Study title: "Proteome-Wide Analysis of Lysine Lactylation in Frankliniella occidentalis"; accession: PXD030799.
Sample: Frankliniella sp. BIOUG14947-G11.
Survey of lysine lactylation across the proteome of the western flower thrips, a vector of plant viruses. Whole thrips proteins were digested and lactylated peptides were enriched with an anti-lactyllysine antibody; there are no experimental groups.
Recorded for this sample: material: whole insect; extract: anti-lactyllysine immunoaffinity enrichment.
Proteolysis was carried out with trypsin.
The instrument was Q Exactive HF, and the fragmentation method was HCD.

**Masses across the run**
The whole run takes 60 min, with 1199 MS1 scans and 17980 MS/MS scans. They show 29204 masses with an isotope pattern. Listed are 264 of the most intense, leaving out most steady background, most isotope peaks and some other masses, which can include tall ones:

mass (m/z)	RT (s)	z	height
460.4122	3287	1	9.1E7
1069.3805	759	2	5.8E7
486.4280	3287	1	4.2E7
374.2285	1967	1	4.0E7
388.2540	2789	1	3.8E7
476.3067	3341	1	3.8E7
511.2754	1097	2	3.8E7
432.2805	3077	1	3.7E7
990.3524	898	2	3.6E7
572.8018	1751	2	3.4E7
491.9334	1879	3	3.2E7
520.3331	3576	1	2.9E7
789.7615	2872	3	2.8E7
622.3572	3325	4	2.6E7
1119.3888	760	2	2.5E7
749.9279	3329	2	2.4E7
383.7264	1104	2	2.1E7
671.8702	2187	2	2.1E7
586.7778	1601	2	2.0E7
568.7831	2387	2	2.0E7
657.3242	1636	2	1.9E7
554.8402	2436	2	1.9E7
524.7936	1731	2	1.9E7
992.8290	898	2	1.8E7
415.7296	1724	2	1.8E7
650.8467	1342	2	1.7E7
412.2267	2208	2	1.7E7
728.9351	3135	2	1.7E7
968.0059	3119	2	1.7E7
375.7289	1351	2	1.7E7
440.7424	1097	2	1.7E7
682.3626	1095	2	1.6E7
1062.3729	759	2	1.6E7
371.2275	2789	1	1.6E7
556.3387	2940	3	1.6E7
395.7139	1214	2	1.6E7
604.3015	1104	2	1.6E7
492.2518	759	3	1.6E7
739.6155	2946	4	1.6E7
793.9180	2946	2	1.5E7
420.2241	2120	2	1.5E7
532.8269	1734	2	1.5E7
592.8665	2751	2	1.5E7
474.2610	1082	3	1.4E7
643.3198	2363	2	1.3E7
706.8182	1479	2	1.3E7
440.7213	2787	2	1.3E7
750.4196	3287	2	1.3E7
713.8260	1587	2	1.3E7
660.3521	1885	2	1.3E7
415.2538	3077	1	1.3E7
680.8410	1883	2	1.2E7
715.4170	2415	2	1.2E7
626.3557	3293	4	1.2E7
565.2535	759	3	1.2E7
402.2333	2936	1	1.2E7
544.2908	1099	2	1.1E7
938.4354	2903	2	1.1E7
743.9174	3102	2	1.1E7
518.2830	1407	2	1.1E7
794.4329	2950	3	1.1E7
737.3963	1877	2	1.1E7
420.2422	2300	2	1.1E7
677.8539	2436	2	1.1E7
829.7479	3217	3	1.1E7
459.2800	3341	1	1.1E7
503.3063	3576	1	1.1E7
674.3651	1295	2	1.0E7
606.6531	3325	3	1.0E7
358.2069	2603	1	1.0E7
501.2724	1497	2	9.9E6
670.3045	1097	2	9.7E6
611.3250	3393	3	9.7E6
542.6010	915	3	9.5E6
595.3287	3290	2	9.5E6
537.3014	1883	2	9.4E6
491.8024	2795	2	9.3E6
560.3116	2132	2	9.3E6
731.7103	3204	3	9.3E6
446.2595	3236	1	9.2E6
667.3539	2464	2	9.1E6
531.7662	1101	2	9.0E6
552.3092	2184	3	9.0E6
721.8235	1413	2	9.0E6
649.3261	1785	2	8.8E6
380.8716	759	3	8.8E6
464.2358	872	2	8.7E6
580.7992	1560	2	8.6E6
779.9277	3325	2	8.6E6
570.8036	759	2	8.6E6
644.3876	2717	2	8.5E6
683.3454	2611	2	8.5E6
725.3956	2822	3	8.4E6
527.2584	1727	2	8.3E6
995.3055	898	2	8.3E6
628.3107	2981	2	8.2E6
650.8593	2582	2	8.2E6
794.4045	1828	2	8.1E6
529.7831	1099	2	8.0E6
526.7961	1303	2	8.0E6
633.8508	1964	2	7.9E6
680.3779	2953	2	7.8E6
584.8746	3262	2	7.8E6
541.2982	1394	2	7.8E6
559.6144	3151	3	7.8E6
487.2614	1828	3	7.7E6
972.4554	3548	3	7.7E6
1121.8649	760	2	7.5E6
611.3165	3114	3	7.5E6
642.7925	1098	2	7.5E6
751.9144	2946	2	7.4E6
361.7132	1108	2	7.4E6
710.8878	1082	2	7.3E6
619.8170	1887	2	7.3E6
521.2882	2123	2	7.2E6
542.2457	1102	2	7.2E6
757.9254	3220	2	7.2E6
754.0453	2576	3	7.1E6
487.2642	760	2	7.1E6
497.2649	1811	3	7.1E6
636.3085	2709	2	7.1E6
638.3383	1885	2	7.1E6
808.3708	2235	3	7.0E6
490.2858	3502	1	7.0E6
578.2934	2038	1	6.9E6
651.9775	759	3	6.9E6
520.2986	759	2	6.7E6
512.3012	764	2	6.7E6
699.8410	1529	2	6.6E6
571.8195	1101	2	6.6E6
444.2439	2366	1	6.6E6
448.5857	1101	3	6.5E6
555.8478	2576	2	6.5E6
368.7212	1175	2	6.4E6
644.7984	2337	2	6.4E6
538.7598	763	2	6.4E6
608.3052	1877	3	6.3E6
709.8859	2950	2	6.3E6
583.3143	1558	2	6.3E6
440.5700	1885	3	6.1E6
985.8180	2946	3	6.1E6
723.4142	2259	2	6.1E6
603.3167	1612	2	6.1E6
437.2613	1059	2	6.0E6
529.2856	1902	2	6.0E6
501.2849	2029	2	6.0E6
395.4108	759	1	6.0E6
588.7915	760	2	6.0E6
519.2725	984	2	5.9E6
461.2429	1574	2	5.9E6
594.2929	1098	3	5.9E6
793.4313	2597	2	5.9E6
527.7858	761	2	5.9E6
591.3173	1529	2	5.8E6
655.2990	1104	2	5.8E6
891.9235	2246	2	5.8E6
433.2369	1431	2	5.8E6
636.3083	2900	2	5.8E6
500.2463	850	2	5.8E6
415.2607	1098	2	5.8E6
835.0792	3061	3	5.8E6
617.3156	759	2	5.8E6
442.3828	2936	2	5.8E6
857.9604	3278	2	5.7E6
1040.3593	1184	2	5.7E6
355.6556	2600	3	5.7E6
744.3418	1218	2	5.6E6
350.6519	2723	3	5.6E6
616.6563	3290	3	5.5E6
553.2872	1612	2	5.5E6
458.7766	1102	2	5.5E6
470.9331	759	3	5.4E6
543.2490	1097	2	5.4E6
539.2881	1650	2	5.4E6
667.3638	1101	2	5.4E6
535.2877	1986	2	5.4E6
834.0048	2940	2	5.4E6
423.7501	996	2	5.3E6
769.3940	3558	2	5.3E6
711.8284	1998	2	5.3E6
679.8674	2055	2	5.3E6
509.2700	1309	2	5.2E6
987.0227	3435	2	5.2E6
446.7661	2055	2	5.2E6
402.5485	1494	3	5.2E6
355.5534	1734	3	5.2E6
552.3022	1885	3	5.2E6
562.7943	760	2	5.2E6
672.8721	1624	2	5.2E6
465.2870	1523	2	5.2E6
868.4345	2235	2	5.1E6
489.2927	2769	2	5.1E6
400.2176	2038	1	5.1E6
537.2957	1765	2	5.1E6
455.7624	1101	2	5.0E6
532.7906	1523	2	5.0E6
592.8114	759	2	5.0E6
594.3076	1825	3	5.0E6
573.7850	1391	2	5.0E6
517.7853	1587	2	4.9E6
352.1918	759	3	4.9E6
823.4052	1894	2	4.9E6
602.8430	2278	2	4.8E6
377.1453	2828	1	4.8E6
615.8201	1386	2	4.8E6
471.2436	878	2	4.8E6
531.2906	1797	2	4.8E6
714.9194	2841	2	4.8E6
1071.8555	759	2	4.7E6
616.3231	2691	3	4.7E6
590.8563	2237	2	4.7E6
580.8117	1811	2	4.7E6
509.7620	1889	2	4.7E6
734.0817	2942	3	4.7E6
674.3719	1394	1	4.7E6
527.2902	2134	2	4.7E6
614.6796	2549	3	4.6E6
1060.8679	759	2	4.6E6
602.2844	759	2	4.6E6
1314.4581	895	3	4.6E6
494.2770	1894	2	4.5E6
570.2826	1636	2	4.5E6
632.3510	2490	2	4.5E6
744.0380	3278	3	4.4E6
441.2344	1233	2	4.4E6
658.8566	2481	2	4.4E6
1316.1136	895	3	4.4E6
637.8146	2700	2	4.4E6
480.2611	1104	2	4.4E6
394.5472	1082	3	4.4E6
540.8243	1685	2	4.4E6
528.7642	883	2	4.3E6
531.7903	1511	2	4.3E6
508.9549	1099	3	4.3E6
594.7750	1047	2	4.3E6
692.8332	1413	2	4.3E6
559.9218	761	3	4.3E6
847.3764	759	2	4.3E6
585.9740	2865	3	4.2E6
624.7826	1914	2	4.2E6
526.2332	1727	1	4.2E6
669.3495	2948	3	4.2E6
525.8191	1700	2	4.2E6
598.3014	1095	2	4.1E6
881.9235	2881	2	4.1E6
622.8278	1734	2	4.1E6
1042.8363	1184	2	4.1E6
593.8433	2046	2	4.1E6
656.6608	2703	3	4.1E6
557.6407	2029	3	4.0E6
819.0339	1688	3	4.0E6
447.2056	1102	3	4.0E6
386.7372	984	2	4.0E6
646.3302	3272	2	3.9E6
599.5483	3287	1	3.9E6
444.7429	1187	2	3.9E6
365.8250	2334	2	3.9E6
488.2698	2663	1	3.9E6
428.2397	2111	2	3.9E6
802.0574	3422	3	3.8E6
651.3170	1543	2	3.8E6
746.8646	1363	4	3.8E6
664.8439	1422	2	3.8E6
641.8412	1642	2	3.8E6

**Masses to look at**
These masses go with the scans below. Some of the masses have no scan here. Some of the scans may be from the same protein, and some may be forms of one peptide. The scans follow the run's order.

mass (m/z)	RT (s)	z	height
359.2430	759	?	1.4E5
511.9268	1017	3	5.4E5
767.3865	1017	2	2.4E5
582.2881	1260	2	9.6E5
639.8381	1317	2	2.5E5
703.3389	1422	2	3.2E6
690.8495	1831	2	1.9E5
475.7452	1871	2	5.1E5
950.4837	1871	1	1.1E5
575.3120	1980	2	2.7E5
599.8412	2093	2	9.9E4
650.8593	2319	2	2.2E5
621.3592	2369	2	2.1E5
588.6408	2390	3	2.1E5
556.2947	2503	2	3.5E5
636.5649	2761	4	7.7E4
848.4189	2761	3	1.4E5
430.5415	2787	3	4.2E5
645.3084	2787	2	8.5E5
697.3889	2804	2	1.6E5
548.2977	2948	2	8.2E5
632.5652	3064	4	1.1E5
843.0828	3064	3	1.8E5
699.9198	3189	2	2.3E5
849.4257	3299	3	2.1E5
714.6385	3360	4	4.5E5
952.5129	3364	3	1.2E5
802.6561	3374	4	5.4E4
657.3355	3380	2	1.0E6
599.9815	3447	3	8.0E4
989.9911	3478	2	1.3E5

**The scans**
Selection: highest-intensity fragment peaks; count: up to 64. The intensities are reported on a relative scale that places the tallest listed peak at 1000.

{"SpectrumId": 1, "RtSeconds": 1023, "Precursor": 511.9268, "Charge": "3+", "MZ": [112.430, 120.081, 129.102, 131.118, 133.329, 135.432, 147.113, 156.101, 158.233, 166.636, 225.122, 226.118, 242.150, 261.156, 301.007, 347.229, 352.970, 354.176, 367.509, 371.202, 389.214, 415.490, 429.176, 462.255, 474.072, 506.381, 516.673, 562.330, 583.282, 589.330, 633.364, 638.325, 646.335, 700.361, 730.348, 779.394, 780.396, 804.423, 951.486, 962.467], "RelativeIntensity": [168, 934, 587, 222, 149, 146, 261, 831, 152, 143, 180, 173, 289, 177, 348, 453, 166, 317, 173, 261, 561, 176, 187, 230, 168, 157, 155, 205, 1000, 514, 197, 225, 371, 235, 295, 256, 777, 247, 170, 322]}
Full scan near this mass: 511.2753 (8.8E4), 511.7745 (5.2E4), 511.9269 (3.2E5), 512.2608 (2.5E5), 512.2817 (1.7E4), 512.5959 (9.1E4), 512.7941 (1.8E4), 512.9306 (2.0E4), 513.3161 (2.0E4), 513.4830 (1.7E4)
Assignments: 120.081 = b3-H2O^2+; 129.102 = y1-H2O; 147.113 = y1; 226.118 = b5-NH3^2+; 261.156 = y2; 354.176 = b4-NH3; 371.202 = b4; 389.214 = y4; 583.282 = b6; 589.330 = y5; 700.361 = y6-NH3; 730.348 = b7; 804.423 = y7; 951.486 = y8
Possible peptides: {"KGANPDFSQK[Lactyl]GANK": "probable"}

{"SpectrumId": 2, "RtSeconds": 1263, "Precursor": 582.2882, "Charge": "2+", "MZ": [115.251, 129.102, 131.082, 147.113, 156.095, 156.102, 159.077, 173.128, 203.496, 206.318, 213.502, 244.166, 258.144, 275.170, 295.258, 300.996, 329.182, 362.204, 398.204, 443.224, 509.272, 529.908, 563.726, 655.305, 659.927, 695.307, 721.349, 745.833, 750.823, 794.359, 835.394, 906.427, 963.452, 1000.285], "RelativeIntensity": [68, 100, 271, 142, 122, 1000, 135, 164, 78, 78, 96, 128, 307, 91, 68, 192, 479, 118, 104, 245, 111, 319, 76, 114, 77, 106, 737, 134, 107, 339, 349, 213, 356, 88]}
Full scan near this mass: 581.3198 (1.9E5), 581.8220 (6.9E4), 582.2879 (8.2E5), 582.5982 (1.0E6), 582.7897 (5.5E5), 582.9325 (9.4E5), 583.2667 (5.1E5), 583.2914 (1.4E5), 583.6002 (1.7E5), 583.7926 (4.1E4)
Assignments: 129.102 = y1-H2O; 147.113 = y1; 173.128 = a1; 258.144 = b2; 275.170 = y2; 329.182 = b3; 362.204 = y3; 443.224 = b4; 509.272 = y4; 655.305 = b6; 721.349 = y6; 835.394 = y7; 906.427 = y8; 963.452 = y9
Possible peptides: {"K[Lactyl]GANPDFSQK": "probable"}

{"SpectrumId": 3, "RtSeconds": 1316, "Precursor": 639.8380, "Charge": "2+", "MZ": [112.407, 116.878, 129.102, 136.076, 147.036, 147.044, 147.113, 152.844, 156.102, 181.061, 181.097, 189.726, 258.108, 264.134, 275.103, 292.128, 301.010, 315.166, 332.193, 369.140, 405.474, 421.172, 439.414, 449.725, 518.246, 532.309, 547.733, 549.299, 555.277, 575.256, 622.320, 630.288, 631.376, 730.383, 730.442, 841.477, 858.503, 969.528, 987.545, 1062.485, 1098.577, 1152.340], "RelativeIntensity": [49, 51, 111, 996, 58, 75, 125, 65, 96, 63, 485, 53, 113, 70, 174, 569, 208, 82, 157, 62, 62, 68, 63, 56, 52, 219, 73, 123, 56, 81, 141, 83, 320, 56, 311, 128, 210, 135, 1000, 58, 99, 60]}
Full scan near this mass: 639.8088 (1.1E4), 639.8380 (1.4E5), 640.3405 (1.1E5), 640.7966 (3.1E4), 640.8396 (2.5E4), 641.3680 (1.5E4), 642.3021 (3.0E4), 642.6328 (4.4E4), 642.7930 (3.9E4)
Assignments: 129.102 = y1-H2O; 136.076 = immonium Y; 147.113 = y1; 258.108 = internal-QE; 264.134 = a2; 275.103 = b2-NH3; 292.128 = b2; 315.166 = y3-NH3; 332.193 = y3; 421.172 = b3; 532.309 = y4; 549.299 = y9-H2O^2+; 630.288 = b5-H2O; 631.376 = y5; 730.442 = y6; 841.477 = y7-NH3; 858.503 = y7; 969.528 = y8-H2O; 987.545 = y8; 1098.577 = y9-NH3
Possible peptides: {"YQEQVVK[Lactyl]NAK": "probable"}

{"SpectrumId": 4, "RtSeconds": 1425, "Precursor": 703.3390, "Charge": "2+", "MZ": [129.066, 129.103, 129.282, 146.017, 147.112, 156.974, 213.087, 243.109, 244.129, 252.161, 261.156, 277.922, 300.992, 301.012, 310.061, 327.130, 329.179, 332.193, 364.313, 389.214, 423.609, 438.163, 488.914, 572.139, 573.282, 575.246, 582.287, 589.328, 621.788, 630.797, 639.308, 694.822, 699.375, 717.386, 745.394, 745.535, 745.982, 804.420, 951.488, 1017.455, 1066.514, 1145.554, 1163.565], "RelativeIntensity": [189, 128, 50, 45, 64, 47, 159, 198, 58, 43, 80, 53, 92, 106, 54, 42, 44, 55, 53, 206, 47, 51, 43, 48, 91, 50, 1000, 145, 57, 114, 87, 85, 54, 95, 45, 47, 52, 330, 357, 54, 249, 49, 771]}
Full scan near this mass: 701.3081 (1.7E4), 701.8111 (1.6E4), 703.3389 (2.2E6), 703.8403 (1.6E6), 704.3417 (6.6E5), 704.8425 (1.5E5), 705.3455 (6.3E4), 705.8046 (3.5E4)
Compared with scan 1, the neutral mass is about 128.10 Da lighter. The peaks in common include scan 1's y1, y2, y4, y5, y7 and y8. Moved by the same mass: that scan's b4 to 243.109 (b3 here).
Assignments: 129.066 = b2; 129.103 = y1-H2O; 147.112 = y1; 213.087 = internal-PD; 243.109 = b3; 244.129 = y2-NH3; 261.156 = y2; 327.130 = internal-NPD; 329.179 = internal-QK[Lactyl]; 332.193 = y3; 389.214 = y4; 438.163 = b5-NH3; 573.282 = y10-H2O^2+; 575.246 = internal-PDFSQ; 582.287 = y10^2+; 589.328 = y5; 630.797 = y11-NH3^2+; 639.308 = y11^2+; 694.822 = precursor-NH3^2+; 717.386 = y6; 804.420 = y7; 951.488 = y8; 1017.455 = b9; 1066.514 = y9; 1145.554 = y10-H2O; 1163.565 = y10
Possible peptides: {"GANPDFSQK[Lactyl]GANK": "probable"}

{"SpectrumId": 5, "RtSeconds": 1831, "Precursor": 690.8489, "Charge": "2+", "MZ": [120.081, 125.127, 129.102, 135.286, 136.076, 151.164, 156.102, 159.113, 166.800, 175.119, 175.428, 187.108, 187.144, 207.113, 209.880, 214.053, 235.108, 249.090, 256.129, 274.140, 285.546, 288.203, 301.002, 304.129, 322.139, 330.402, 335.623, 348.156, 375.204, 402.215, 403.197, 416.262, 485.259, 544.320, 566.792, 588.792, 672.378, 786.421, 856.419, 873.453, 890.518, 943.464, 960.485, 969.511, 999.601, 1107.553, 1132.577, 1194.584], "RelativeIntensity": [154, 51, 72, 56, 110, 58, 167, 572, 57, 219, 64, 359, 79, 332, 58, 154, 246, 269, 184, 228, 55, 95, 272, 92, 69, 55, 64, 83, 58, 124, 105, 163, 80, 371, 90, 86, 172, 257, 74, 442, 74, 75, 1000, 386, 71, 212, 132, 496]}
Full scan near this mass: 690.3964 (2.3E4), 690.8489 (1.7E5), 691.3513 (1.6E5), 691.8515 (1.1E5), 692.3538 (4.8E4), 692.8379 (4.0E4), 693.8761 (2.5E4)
Assignments: 120.081 = immonium F; 159.113 = a2; 175.119 = y1; 187.108 = b2; 207.113 = internal-SF-CO; 235.108 = internal-SF; 256.129 = b3-H2O; 274.140 = b3; 288.203 = y2; 304.129 = internal-SFS-H2O; 322.139 = internal-SFS; 403.197 = b4-H2O; 416.262 = y3; 544.320 = y5; 588.792 = y11-H2O^2+; 672.378 = y6; 786.421 = y7; 856.419 = y8-NH3; 873.453 = y8; 943.464 = y9-NH3; 960.485 = y9; 1107.553 = y10; 1194.584 = y11
Possible peptides: {"SVSFSSNQGAQLR": "confident"}

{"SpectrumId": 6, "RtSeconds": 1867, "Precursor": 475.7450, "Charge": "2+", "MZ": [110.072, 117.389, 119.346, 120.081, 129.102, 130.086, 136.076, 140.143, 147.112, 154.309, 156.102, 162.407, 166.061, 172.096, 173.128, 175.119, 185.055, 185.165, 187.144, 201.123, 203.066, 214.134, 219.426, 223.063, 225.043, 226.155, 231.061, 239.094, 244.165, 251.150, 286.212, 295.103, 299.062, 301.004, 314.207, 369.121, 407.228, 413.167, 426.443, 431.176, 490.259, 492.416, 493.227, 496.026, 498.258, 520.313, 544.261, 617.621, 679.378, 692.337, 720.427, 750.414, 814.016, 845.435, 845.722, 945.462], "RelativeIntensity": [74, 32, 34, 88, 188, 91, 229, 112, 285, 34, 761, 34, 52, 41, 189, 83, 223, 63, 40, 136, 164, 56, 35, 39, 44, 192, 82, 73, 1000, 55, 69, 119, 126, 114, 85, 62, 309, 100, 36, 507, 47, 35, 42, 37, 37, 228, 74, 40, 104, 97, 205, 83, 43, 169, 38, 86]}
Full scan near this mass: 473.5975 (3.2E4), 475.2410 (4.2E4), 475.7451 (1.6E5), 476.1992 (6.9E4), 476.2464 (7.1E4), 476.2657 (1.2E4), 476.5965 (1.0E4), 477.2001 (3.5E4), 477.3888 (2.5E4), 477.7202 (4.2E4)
Assignments: 129.102 = y1-H2O; 130.086 = y1-NH3; 136.076 = immonium Y; 147.112 = y1; 203.066 = a2; 226.155 = y2-H2O; 231.061 = b2; 244.165 = y2; 286.212 = internal-K[Lactyl]L-CO; 314.207 = internal-K[Lactyl]L; 407.228 = y3; 413.167 = b3-H2O; 431.176 = b3; 520.313 = y4; 544.261 = b4; 720.427 = y5
Possible peptides: {"DDK[Lactyl]LYPK": "probable"}

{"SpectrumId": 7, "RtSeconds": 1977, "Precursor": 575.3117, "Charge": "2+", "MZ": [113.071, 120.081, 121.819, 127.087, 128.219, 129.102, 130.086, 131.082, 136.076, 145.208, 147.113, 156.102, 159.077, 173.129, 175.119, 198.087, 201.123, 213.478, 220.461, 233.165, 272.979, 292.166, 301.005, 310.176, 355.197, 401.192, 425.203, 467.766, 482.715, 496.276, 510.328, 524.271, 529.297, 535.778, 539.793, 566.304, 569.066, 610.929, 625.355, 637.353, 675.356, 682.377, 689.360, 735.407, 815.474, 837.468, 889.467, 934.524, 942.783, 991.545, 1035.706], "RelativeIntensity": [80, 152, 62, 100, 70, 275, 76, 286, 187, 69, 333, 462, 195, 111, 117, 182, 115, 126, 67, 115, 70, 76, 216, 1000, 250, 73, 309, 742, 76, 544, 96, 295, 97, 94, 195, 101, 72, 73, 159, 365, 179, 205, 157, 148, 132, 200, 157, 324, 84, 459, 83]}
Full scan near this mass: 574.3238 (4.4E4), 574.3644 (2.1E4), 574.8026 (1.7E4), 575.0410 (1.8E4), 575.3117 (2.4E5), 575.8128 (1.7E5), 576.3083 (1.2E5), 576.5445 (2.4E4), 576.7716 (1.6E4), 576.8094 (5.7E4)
Assignments: 129.102 = y1-H2O; 130.086 = y1-NH3; 131.082 = a2; 136.076 = immonium Y; 147.113 = y1; 159.077 = b2; 198.087 = b3-H2O; 292.166 = y2-H2O; 310.176 = y2; 355.197 = internal-GPK[Lactyl]; 425.203 = y3; 467.766 = y7^2+; 496.276 = y8^2+; 510.328 = internal-PK[Lactyl]LV; 524.271 = y4; 539.793 = y9^2+; 566.304 = precursor-H2O^2+; 625.355 = internal-PK[Lactyl]LVD; 637.353 = y5; 837.468 = y6; 934.524 = y7; 991.545 = y8
Possible peptides: {"ASGPK[Lactyl]LVDYK": "probable"}

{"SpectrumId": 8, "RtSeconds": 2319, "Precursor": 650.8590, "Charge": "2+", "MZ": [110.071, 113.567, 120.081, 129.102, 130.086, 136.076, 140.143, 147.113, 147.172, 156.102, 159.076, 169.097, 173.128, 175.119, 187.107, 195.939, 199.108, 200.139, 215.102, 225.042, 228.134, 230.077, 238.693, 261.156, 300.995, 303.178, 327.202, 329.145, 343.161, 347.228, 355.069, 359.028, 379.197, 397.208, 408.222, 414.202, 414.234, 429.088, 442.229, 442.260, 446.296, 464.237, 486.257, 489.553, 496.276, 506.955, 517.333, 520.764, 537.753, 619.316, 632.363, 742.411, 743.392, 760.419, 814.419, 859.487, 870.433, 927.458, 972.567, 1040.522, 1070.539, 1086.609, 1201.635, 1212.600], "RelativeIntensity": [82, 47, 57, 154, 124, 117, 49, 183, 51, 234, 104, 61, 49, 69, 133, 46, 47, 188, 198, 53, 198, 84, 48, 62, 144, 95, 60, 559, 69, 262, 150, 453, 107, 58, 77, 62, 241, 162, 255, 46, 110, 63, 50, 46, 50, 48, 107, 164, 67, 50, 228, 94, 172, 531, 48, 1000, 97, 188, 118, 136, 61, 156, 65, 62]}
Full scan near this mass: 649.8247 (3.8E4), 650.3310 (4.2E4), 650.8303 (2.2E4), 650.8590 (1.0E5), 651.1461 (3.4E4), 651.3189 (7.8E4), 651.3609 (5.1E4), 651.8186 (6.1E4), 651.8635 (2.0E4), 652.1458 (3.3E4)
Assignments: 129.102 = y1-H2O; 130.086 = y1-NH3; 147.113 = y1; 187.107 = a2; 200.139 = internal-NI-CO; 215.102 = b2; 228.134 = internal-NI; 230.077 = internal-DN; 327.202 = internal-NIV; 329.145 = b3; 343.161 = internal-DNI; 347.228 = y2; 414.234 = a4; 442.229 = b4; 446.296 = y3; 486.257 = internal-DAVK[Lactyl]; 517.333 = y4; 632.363 = y5; 742.411 = y6-H2O; 743.392 = y6-NH3; 760.419 = y6; 859.487 = y7; 972.567 = y8; 1086.609 = y9; 1201.635 = y10
Possible peptides: {"VDNIVQDAVK[Lactyl]K": "probable"}

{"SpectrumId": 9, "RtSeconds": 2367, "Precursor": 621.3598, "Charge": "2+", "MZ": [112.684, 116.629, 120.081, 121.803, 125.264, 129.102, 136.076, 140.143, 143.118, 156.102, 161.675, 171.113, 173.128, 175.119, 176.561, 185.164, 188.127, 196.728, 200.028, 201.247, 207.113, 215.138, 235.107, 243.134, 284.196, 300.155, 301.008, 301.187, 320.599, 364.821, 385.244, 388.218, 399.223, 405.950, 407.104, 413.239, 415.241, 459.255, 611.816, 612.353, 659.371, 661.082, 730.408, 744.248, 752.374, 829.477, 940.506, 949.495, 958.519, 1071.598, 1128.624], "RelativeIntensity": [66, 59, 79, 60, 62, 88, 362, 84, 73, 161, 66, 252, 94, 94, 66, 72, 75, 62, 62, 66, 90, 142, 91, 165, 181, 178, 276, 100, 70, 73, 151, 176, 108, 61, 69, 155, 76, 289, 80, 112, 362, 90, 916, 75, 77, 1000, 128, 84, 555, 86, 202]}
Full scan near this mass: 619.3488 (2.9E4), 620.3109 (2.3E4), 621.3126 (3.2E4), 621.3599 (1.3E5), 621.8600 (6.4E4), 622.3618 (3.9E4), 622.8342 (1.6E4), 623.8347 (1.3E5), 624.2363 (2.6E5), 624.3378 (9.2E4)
Assignments: 129.102 = y1-H2O; 143.118 = a2; 171.113 = b2; 215.138 = internal-LE-CO; 243.134 = internal-LE; 284.196 = b3; 300.155 = internal-GLE; 301.187 = y3; 385.244 = a4; 388.218 = y4; 399.223 = internal-GLEV; 413.239 = b4; 415.241 = y8^2+; 459.255 = y5; 612.353 = precursor-H2O^2+; 659.371 = y6; 730.408 = y7; 829.477 = y8; 940.506 = y9-H2O; 958.519 = y9; 1071.598 = y10; 1128.624 = y11
Possible peptides: {"LGLEVAK[Lactyl]ASGPK": "probable"}

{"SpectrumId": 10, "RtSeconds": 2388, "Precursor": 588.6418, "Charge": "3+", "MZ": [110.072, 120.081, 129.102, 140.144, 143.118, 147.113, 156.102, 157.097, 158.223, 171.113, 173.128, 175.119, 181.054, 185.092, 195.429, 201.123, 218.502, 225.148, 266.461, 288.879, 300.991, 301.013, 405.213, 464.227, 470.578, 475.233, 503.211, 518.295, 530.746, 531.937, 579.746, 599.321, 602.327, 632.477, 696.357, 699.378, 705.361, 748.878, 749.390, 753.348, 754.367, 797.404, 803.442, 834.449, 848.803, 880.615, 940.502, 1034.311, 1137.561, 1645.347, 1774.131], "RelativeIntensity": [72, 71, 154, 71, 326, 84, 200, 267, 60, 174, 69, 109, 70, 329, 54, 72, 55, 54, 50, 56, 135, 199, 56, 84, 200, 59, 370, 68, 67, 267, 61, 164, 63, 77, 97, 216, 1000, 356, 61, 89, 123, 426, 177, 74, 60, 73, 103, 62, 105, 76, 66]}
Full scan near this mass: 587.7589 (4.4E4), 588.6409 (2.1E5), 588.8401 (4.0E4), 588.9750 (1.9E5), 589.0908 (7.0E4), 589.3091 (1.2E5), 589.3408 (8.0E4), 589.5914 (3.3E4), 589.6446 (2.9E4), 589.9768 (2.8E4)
Assignments: 110.072 = immonium H; 129.102 = y1-H2O; 143.118 = a2; 147.113 = y1; 157.097 = internal-PS-CO; 171.113 = b2; 185.092 = internal-PS; 405.213 = y4; 518.295 = y5; 531.937 = y14^3+; 599.321 = y10^2+; 696.357 = y12-H2O^2+; 705.361 = y12^2+; 748.878 = y13^2+; 797.404 = y14^2+; 803.442 = y7; 940.502 = y8
Possible peptides: {"AVPSPDGK[Lactyl]HWVLNGSK": "probable"}

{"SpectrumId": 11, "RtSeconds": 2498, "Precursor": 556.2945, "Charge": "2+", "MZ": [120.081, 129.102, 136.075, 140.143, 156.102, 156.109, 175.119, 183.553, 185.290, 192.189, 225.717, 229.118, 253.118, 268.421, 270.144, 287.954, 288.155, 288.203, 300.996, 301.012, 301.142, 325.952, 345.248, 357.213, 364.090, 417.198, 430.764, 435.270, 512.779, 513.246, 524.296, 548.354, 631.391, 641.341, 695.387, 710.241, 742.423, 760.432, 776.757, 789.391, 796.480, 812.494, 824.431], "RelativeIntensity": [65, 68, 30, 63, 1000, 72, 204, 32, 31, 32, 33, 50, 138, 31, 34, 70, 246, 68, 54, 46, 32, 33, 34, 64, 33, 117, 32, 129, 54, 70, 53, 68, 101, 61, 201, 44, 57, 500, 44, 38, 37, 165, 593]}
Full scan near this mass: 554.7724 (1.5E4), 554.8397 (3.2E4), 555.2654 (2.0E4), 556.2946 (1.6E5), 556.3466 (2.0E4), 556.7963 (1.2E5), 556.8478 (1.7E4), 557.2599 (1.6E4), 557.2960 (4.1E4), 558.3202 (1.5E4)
Assignments: 120.081 = immonium F; 175.119 = y1; 270.144 = b2-H2O; 288.155 = b2; 288.203 = y2; 417.198 = b3; 435.270 = y3; 512.779 = y7^2+; 524.296 = precursor-CH4SO^2+; 548.354 = y4; 631.391 = y5-CH4SO; 695.387 = y5; 760.432 = y6-CH4SO; 824.431 = y6
Possible peptides: {"SK[Lactyl]EM[Oxidation]LFIR": "probable"}

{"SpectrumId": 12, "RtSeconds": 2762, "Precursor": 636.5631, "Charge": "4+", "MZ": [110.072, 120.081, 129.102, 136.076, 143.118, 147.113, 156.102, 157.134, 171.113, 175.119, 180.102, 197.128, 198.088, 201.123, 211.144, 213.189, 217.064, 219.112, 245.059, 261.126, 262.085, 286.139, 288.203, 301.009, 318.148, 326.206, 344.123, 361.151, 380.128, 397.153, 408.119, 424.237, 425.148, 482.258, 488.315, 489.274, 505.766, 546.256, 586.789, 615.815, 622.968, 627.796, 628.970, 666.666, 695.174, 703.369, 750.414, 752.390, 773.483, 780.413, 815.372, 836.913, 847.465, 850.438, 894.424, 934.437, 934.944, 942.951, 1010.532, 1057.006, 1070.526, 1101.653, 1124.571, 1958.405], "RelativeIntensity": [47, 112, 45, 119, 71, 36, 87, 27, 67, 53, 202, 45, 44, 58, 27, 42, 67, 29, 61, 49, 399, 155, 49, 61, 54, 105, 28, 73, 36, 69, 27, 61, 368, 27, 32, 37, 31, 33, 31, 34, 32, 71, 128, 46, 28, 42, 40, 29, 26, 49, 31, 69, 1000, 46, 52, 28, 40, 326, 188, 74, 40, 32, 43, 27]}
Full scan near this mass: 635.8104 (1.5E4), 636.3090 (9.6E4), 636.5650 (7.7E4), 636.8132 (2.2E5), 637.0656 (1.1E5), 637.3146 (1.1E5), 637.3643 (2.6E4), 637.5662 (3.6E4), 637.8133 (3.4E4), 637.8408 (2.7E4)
Assignments: 110.072 = immonium H; 120.081 = immonium F; 129.102 = y1-H2O; 136.076 = immonium Y; 147.113 = y1; 197.128 = b2-CH4SO; 261.126 = b2; 286.139 = internal-GLD; 318.148 = b3; 482.258 = b5-CH4SO; 546.256 = b5; 628.970 = y16^3+; 666.666 = y17^3+; 703.369 = y5; 836.913 = y14^2+; 850.438 = y6; 894.424 = y15^2+; 934.437 = y16-NH3^2+; 934.944 = y16-NH3^2+ isotope; 942.951 = y16^2+; 1057.006 = y18^2+; 1070.526 = y8
Possible peptides: {"IM[Oxidation]GLDLPDGGHLTHGYFNQNK[Lactyl]K": "probable"}

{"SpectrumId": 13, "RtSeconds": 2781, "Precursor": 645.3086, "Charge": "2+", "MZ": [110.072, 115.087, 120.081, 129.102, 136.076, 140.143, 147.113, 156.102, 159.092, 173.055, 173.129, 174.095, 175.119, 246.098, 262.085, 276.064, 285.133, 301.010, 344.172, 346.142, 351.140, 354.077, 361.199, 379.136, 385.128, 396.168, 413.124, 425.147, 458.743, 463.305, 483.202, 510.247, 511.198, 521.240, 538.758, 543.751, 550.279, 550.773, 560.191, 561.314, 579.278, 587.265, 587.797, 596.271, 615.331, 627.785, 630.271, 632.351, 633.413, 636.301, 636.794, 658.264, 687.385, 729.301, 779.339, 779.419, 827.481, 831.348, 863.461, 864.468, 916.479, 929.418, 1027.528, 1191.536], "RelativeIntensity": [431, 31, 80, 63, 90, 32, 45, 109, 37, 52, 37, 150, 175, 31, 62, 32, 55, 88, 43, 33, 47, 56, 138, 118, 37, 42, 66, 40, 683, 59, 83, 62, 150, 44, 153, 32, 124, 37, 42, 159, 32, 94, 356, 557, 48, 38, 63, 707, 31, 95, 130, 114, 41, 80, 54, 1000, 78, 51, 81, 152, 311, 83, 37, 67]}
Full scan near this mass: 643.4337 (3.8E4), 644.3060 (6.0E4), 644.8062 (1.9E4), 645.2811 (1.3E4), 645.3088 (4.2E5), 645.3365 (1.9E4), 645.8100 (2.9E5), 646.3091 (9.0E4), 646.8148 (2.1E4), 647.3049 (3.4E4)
Assignments: 120.081 = immonium F; 136.076 = immonium Y; 159.092 = immonium W; 175.119 = y1; 344.172 = y2-NH3; 361.199 = y2; 561.314 = y3; 615.331 = y4-NH3; 632.351 = y4; 636.301 = precursor-H2O^2+; 636.794 = precursor-NH3^2+; 729.301 = b6; 779.419 = y5; 929.418 = b7
Possible peptides: {"TYDMFAK[Lactyl]WR": "probable"}

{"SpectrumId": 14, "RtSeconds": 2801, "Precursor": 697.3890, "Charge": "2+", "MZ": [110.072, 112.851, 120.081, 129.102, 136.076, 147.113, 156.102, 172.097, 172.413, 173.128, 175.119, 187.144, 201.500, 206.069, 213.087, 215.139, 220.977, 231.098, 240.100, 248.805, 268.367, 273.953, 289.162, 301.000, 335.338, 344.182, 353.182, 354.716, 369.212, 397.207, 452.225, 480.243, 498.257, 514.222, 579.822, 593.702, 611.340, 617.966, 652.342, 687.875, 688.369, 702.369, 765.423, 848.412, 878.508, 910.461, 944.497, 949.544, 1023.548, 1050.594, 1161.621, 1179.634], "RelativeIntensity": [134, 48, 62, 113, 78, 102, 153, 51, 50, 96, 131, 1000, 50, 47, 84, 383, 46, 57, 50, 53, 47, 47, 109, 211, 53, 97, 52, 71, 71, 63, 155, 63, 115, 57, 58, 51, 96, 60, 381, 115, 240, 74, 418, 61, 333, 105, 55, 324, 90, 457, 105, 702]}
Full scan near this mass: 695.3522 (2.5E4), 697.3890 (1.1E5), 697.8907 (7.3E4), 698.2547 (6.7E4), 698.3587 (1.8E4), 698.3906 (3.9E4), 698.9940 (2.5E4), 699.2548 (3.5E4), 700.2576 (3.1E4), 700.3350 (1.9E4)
Assignments: 136.076 = immonium Y; 175.119 = y1; 187.144 = a2; 213.087 = internal-ET-H2O; 215.139 = b2; 231.098 = internal-ET; 289.162 = y2; 344.182 = b3; 452.225 = y3; 498.257 = b5-H2O; 611.340 = b6-H2O; 652.342 = y4; 765.423 = y5; 878.508 = y6; 949.544 = y7; 1050.594 = y8; 1161.621 = y9-H2O; 1179.634 = y9
Possible peptides: {"TIETALIK[Lactyl]YNR": "probable"}

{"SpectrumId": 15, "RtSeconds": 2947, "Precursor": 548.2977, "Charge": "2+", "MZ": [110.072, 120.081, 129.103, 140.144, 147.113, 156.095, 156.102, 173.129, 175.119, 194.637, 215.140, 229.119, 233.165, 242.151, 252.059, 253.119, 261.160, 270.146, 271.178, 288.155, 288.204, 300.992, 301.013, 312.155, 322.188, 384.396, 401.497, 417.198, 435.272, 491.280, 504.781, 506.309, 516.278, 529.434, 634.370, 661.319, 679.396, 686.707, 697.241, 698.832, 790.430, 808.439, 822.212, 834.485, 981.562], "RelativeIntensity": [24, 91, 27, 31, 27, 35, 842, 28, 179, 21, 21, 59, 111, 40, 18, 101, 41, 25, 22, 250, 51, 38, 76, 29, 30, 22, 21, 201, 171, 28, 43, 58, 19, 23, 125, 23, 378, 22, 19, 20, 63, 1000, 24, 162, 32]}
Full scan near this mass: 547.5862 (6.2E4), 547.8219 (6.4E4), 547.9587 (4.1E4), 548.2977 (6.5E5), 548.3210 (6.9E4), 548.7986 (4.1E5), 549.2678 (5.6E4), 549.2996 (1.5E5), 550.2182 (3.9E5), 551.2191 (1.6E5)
Against scan 11, this peptide measures about 15.99 Da lighter. The peaks in common include that scan's b2, b3, y1, y2 and y3. Shifted by that mass, divided by the ion's charge: scan 11's y5 to 679.396, y6 to 808.439, y7^2+ to 504.781.
Assignments: 120.081 = immonium F; 175.119 = y1; 233.165 = internal-LF-CO; 261.160 = internal-LF; 270.146 = b2-H2O; 271.178 = y2-NH3; 288.155 = b2; 288.204 = y2; 417.198 = b3; 435.272 = y3; 504.781 = y7^2+; 661.319 = b5; 679.396 = y5; 790.430 = y6-H2O; 808.439 = y6
Possible peptides: {"SK[Lactyl]EMLFIR": "probable"}

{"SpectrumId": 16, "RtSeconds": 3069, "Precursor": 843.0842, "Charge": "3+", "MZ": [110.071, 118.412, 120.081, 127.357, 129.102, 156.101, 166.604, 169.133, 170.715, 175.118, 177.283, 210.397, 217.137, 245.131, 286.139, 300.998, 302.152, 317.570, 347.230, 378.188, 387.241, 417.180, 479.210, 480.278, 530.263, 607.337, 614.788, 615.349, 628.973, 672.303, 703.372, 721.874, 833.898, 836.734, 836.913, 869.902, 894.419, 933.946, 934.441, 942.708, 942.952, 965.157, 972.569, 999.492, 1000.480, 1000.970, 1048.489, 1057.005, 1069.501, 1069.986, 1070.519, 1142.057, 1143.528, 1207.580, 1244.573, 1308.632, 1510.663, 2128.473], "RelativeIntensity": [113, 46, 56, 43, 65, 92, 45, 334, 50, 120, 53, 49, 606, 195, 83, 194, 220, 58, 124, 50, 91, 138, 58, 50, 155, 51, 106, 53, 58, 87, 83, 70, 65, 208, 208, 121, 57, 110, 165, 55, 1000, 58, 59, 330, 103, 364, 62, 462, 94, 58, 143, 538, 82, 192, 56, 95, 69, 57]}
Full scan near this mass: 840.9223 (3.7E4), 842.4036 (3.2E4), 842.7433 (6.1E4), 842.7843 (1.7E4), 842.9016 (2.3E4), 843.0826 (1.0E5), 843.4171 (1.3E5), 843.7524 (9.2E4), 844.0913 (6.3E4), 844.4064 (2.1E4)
Against scan 12, the neutral mass is about 15.99 Da lighter. Recurring here: scan 12's y5, y8, y14^2+, y15^2+, y16^2+ and y18^2+. Shifted by that mass: scan 12's b2 to 245.131, b3 to 302.152, b5 to 530.263.
Assignments: 110.071 = immonium H; 120.081 = immonium F; 129.102 = y1-H2O; 217.137 = a2; 245.131 = b2; 286.139 = internal-GLD; 302.152 = b3; 347.230 = y2; 417.180 = internal-MGLD; 530.263 = b5; 703.372 = y5; 836.913 = y14^2+; 894.419 = y15^2+; 933.946 = y16-H2O^2+; 934.441 = y16-NH3^2+; 942.952 = y16^2+; 999.492 = y17^2+; 1048.489 = y18-NH3^2+; 1057.005 = y18^2+; 1070.519 = y8; 1142.057 = y20^2+; 1207.580 = y9; 1308.632 = y10
Possible peptides: {"IMGLDLPDGGHLTHGYFNQNK[Lactyl]K": "probable"}

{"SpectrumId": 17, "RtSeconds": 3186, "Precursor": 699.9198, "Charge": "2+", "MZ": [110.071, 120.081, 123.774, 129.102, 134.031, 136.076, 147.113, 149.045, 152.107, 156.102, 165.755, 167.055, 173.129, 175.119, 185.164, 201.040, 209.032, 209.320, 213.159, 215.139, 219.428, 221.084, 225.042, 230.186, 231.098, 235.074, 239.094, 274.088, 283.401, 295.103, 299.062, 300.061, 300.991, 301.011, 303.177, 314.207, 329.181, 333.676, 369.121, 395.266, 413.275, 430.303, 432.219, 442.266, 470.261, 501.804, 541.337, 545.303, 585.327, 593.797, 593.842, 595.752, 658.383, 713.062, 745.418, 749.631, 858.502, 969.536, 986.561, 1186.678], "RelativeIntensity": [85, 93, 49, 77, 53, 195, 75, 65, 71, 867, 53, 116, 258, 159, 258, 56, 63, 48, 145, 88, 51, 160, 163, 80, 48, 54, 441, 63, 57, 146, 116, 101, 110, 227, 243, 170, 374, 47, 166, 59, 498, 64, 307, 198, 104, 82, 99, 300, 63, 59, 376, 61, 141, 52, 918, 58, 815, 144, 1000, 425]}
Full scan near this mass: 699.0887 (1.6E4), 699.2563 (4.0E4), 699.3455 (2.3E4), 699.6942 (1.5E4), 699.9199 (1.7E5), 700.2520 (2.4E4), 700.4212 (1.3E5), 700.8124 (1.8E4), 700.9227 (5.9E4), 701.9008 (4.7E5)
Assignments: 175.119 = y1; 185.164 = a2; 213.159 = b2; 303.177 = y2; 314.207 = internal-LK[Lactyl]; 329.181 = internal-K[Lactyl]Q; 395.266 = b3-H2O; 413.275 = b3; 432.219 = y3; 442.266 = internal-LK[Lactyl]Q; 541.337 = b4; 545.303 = y4; 585.327 = y9-NH3^2+; 593.842 = y9^2+; 658.383 = y5; 745.418 = y6; 858.502 = y7; 969.536 = y8-NH3; 986.561 = y8; 1186.678 = y9
Possible peptides: {"VLK[Lactyl]QLSILEQR": "probable"}

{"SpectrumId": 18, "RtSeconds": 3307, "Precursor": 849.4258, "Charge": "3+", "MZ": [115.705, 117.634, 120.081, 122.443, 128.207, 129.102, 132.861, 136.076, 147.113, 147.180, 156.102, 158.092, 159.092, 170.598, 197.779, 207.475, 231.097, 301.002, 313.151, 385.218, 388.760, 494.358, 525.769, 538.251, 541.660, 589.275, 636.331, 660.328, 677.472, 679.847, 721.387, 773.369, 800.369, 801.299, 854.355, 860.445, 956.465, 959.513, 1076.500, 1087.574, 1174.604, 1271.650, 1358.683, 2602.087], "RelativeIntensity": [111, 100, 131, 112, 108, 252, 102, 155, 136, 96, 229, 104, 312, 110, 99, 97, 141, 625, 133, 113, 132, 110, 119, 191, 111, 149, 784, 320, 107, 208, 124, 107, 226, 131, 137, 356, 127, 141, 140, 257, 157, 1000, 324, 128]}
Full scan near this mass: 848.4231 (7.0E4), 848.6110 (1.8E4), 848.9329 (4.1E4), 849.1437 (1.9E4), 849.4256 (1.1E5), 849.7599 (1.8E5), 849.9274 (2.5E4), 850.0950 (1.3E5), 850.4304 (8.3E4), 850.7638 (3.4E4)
Assignments: 120.081 = immonium F; 129.102 = y1-H2O; 147.113 = y1; 158.092 = a2; 159.092 = immonium W; 313.151 = internal-PSGA; 385.218 = y3-H2O; 589.275 = b5; 636.331 = y11^2+; 660.328 = y5; 679.847 = y12^2+; 800.369 = b8-H2O; 860.445 = y6; 959.513 = y7; 1087.574 = y9; 1174.604 = y10; 1271.650 = y11; 1358.683 = y12
Possible peptides: {"NAQQFAASWALSPSGAVK[Lactyl]EQQQK": "possible"}

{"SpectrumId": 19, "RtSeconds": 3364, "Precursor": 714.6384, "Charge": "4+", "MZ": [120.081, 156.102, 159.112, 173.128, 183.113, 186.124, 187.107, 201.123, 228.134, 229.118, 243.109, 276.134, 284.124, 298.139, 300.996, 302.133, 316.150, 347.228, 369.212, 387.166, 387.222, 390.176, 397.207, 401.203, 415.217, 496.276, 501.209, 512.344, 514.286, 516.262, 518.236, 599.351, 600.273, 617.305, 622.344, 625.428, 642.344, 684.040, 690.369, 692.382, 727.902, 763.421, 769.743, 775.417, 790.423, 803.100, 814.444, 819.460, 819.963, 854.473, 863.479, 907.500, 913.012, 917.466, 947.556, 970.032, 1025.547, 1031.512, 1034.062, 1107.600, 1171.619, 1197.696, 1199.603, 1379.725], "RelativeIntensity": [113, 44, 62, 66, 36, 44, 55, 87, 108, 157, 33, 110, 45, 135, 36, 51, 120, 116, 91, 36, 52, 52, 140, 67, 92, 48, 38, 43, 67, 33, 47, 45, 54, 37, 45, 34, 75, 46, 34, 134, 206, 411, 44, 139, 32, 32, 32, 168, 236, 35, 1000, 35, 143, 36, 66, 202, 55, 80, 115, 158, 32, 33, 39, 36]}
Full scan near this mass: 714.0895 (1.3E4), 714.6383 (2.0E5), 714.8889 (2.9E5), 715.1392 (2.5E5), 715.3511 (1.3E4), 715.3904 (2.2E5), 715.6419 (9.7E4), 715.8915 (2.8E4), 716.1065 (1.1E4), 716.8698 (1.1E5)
Assignments: 120.081 = immonium F; 159.112 = internal-SV-CO; 187.107 = internal-SV; 201.123 = a2; 228.134 = internal-VQ; 229.118 = b2; 243.109 = internal-QN; 276.134 = internal-QF; 284.124 = internal-DSV-H2O; 298.139 = b3-H2O; 302.133 = internal-DSV; 316.150 = b3; 347.228 = y2; 387.222 = a4; 390.176 = internal-FQN; 397.207 = b4-H2O; 401.203 = internal-DSVV; 415.217 = b4; 496.276 = b5-H2O; 514.286 = b5; 518.236 = internal-QFQN; 599.351 = y9^2+; 642.344 = b6; 692.382 = y11^2+; 727.902 = y12^2+; 763.421 = y13^2+; 814.444 = y21^3+; 819.460 = y6; 819.963 = y14^2+; 854.473 = y15-H2O^2+; 863.479 = y15^2+; 913.012 = y16^2+; 917.466 = b8; 947.556 = y7; 970.032 = y17^2+; 1025.547 = y18-NH3^2+; 1031.512 = b9; 1034.062 = y18^2+; 1107.600 = y19^2+; 1171.619 = y20^2+; 1197.696 = y9; 1199.603 = b11-H2O
Possible peptides: {"LDSVVQFQNVSLAAGEHLKPEFVK[Lactyl]K": "probable"}

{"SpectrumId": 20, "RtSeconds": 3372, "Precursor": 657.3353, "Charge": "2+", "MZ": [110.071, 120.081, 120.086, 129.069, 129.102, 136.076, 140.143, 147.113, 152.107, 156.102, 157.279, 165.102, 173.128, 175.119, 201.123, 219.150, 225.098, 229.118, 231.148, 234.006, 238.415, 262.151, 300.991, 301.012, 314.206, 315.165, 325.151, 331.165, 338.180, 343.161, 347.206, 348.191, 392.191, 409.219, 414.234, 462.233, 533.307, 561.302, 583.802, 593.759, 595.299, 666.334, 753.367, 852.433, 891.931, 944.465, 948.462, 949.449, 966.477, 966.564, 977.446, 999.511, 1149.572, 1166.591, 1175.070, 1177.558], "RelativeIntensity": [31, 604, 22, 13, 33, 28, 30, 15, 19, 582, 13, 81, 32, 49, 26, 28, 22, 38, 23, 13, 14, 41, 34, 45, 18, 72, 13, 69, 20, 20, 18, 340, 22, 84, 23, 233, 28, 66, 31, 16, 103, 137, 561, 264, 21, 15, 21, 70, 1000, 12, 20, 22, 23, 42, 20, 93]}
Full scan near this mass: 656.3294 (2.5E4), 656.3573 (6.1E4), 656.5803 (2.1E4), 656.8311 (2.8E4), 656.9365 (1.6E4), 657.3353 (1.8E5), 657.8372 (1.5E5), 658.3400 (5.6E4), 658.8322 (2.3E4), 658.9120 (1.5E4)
Assignments: 120.081 = immonium F; 175.119 = y1; 262.151 = y2; 315.165 = internal-K[Lactyl]N; 331.165 = b2-NH3; 348.191 = b2; 392.191 = y3-NH3; 409.219 = y3; 414.234 = internal-K[Lactyl]NV; 462.233 = b3; 533.307 = a4; 561.302 = b4; 583.802 = y9^2+; 595.299 = y4; 666.334 = y5; 753.367 = y6; 852.433 = y7; 948.462 = y8-H2O; 949.449 = y8-NH3; 966.477 = y8; 1149.572 = y9-NH3; 1166.591 = y9
Possible peptides: {"FK[Lactyl]NVSAWFSR": "probable"}

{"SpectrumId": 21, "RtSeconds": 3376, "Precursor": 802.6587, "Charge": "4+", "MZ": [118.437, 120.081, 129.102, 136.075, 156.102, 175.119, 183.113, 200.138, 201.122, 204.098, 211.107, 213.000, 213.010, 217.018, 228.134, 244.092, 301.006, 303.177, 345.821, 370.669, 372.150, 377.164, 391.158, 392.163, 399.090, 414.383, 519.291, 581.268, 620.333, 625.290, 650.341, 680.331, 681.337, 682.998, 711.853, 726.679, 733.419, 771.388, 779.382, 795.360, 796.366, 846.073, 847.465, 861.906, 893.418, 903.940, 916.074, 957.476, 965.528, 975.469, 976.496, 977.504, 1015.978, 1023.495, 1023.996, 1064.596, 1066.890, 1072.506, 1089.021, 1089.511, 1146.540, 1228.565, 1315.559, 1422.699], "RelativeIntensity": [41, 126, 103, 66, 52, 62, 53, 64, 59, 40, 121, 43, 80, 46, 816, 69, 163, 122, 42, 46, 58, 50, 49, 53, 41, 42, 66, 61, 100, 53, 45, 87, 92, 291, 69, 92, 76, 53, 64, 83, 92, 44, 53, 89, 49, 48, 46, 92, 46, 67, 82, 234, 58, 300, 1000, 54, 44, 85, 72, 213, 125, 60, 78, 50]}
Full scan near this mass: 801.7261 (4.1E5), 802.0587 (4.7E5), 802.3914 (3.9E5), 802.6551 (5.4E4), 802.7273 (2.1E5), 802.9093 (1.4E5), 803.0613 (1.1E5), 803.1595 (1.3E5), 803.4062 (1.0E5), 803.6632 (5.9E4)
Assignments: -
Possible peptides: unidentified

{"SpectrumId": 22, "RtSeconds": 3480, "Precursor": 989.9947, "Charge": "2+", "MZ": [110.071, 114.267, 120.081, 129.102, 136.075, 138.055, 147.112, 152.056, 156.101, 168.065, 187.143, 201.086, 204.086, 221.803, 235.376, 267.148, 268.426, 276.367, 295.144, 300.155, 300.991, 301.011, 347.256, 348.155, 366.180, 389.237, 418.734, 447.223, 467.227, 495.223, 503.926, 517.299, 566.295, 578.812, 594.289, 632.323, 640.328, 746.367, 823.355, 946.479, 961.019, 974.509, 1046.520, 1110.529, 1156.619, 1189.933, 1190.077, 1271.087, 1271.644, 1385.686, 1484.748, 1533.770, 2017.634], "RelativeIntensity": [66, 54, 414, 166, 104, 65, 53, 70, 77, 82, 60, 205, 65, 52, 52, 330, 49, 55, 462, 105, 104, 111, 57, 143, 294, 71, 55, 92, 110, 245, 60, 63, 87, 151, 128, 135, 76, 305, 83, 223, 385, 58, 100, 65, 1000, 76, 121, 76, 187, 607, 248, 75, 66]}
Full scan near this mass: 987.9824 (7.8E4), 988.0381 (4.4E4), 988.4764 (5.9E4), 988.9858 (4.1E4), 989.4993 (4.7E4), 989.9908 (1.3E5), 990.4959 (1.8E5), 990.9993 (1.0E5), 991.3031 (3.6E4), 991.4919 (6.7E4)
Assignments: 120.081 = immonium F; 129.102 = y1-H2O; 147.112 = y1; 201.086 = internal-AE; 267.148 = a2; 295.144 = b2; 300.155 = internal-AEV; 348.155 = internal-FAE; 366.180 = b3; 389.237 = y3; 447.223 = internal-FAEV; 467.227 = a4; 495.223 = b4; 517.299 = y4; 566.295 = a5; 578.812 = y9^2+; 594.289 = b5; 632.323 = y5; 640.328 = internal-PLK[Lactyl]ND; 746.367 = y6; 823.355 = b7; 946.479 = y7; 1156.619 = y9; 1271.644 = y10; 1385.686 = y11; 1484.748 = y12
Possible peptides: {"FFAEVNDPLK[Lactyl]NDQLEK": "probable"}

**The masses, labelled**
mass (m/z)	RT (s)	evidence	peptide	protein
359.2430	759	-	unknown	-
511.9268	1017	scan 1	KGANPDFSQK[Lactyl]GANK	Vitellogenin-1 (A0A6J1RUH2)
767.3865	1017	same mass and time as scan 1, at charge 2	KGANPDFSQK[Lactyl]GANK	Vitellogenin-1 (A0A6J1RUH2)
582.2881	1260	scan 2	K[Lactyl]GANPDFSQK	Vitellogenin-1 (A0A6J1RUH2)
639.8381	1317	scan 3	YQEQVVK[Lactyl]NAK	Serine hydroxymethyltransferase (A0A6J1T3Y4)
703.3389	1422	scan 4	GANPDFSQK[Lactyl]GANK	Vitellogenin-1 (A0A6J1RUH2)
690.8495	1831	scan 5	SVSFSSNQGAQLR	Vitellogenin-1 (A0A6J1RUH2)
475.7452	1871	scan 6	DDK[Lactyl]LYPK	Glutathione S-transferase 1 isoform X3 (A0A9C6XW92)
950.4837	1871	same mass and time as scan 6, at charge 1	DDK[Lactyl]LYPK	Glutathione S-transferase 1 isoform X3 (A0A9C6XW92)
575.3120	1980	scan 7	ASGPK[Lactyl]LVDYK	Serine hydroxymethyltransferase (A0A6J1T3Y4)
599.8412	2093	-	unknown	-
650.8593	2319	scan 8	VDNIVQDAVK[Lactyl]K	Succinate-semialdehyde dehydrogenase, mitochondrial (A0A6J1SJ92)
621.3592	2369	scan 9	LGLEVAK[Lactyl]ASGPK	Serine hydroxymethyltransferase (A0A6J1T3Y4)
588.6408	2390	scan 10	AVPSPDGK[Lactyl]HWVLNGSK	Very long-chain specific acyl-CoA dehydrogenase, mitochondrial (A0A6J1S0V4)
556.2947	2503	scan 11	SK[Lactyl]EM[Oxidation]LFIR	Succinate-semialdehyde dehydrogenase, mitochondrial (A0A6J1SJ92)
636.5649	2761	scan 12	IM[Oxidation]GLDLPDGGHLTHGYFNQNK[Lactyl]K	Serine hydroxymethyltransferase (A0A6J1T3Y4)
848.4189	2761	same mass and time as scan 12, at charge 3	IM[Oxidation]GLDLPDGGHLTHGYFNQNK[Lactyl]K	Serine hydroxymethyltransferase (A0A6J1T3Y4)
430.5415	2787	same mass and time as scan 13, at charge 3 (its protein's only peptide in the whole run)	TYDMFAK[Lactyl]WR	Chromatin assembly factor 1 subunit A-B-like isoform X1 (A0A6J1T8K0) (rests on one peptide)
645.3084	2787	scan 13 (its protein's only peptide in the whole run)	TYDMFAK[Lactyl]WR	Chromatin assembly factor 1 subunit A-B-like isoform X1 (A0A6J1T8K0) (rests on one peptide)
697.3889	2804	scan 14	TIETALIK[Lactyl]YNR	Very long-chain specific acyl-CoA dehydrogenase, mitochondrial (A0A6J1S0V4)
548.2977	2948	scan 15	SK[Lactyl]EMLFIR	Succinate-semialdehyde dehydrogenase, mitochondrial (A0A6J1SJ92)
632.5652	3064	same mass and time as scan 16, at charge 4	IMGLDLPDGGHLTHGYFNQNK[Lactyl]K	Serine hydroxymethyltransferase (A0A6J1T3Y4)
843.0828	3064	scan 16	IMGLDLPDGGHLTHGYFNQNK[Lactyl]K	Serine hydroxymethyltransferase (A0A6J1T3Y4)
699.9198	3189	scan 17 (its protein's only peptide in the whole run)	VLK[Lactyl]QLSILEQR	V-type proton ATPase subunit H (A0A6J1TNY5) (rests on one peptide)
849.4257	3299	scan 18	NAQQFAASWALSPSGAVK[Lactyl]EQQQK (only a guess)	Vitellogenin-1 (A0A6J1RUH2), if the peptide is right
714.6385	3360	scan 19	LDSVVQFQNVSLAAGEHLKPEFVK[Lactyl]K	Glutathione S-transferase 1 isoform X3 (A0A9C6XW92)
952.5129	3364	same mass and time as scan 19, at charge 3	LDSVVQFQNVSLAAGEHLKPEFVK[Lactyl]K	Glutathione S-transferase 1 isoform X3 (A0A9C6XW92)
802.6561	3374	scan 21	unknown	-
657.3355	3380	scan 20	FK[Lactyl]NVSAWFSR	Glutathione S-transferase 1 isoform X3 (A0A9C6XW92)
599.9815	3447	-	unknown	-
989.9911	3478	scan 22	FFAEVNDPLK[Lactyl]NDQLEK	Very long-chain specific acyl-CoA dehydrogenase, mitochondrial (A0A6J1S0V4)

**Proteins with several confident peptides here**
- Scans 1, 2, 4 and 5: 4 peptides of Vitellogenin-1 (LOC113202497, A0A6J1RUH2, Frankliniella occidentalis). These scans cover residues 1770-1782 and 1989-2002 of its 2014 residues. Scan 18 may belong here too.
- Scans 3, 7, 9, 12 and 16: 4 peptides of Serine hydroxymethyltransferase (LOC113211977, A0A6J1T3Y4, Frankliniella occidentalis). These scans cover residues 125-146, 313-322 and 417-433 of its 468 residues.
- Scans 6, 19 and 20: 3 peptides of Glutathione S-transferase 1 isoform X3 (LOC113214303, A0A9C6XW92, Frankliniella occidentalis). These scans cover residues 26-50, 83-89 and 181-190 of its 219 residues.
- Scans 8, 11 and 15: 2 peptides of Succinate-semialdehyde dehydrogenase, mitochondrial (LOC113208292, A0A6J1SJ92, Frankliniella occidentalis). These scans cover residues 155-162 and 360-370 of its 504 residues.
- Scans 10, 14 and 22: 3 peptides of Very long-chain specific acyl-CoA dehydrogenase, mitochondrial (LOC113203933, A0A6J1S0V4, Frankliniella occidentalis). These scans cover residues 94-109, 214-229 and 528-538 of its 636 residues.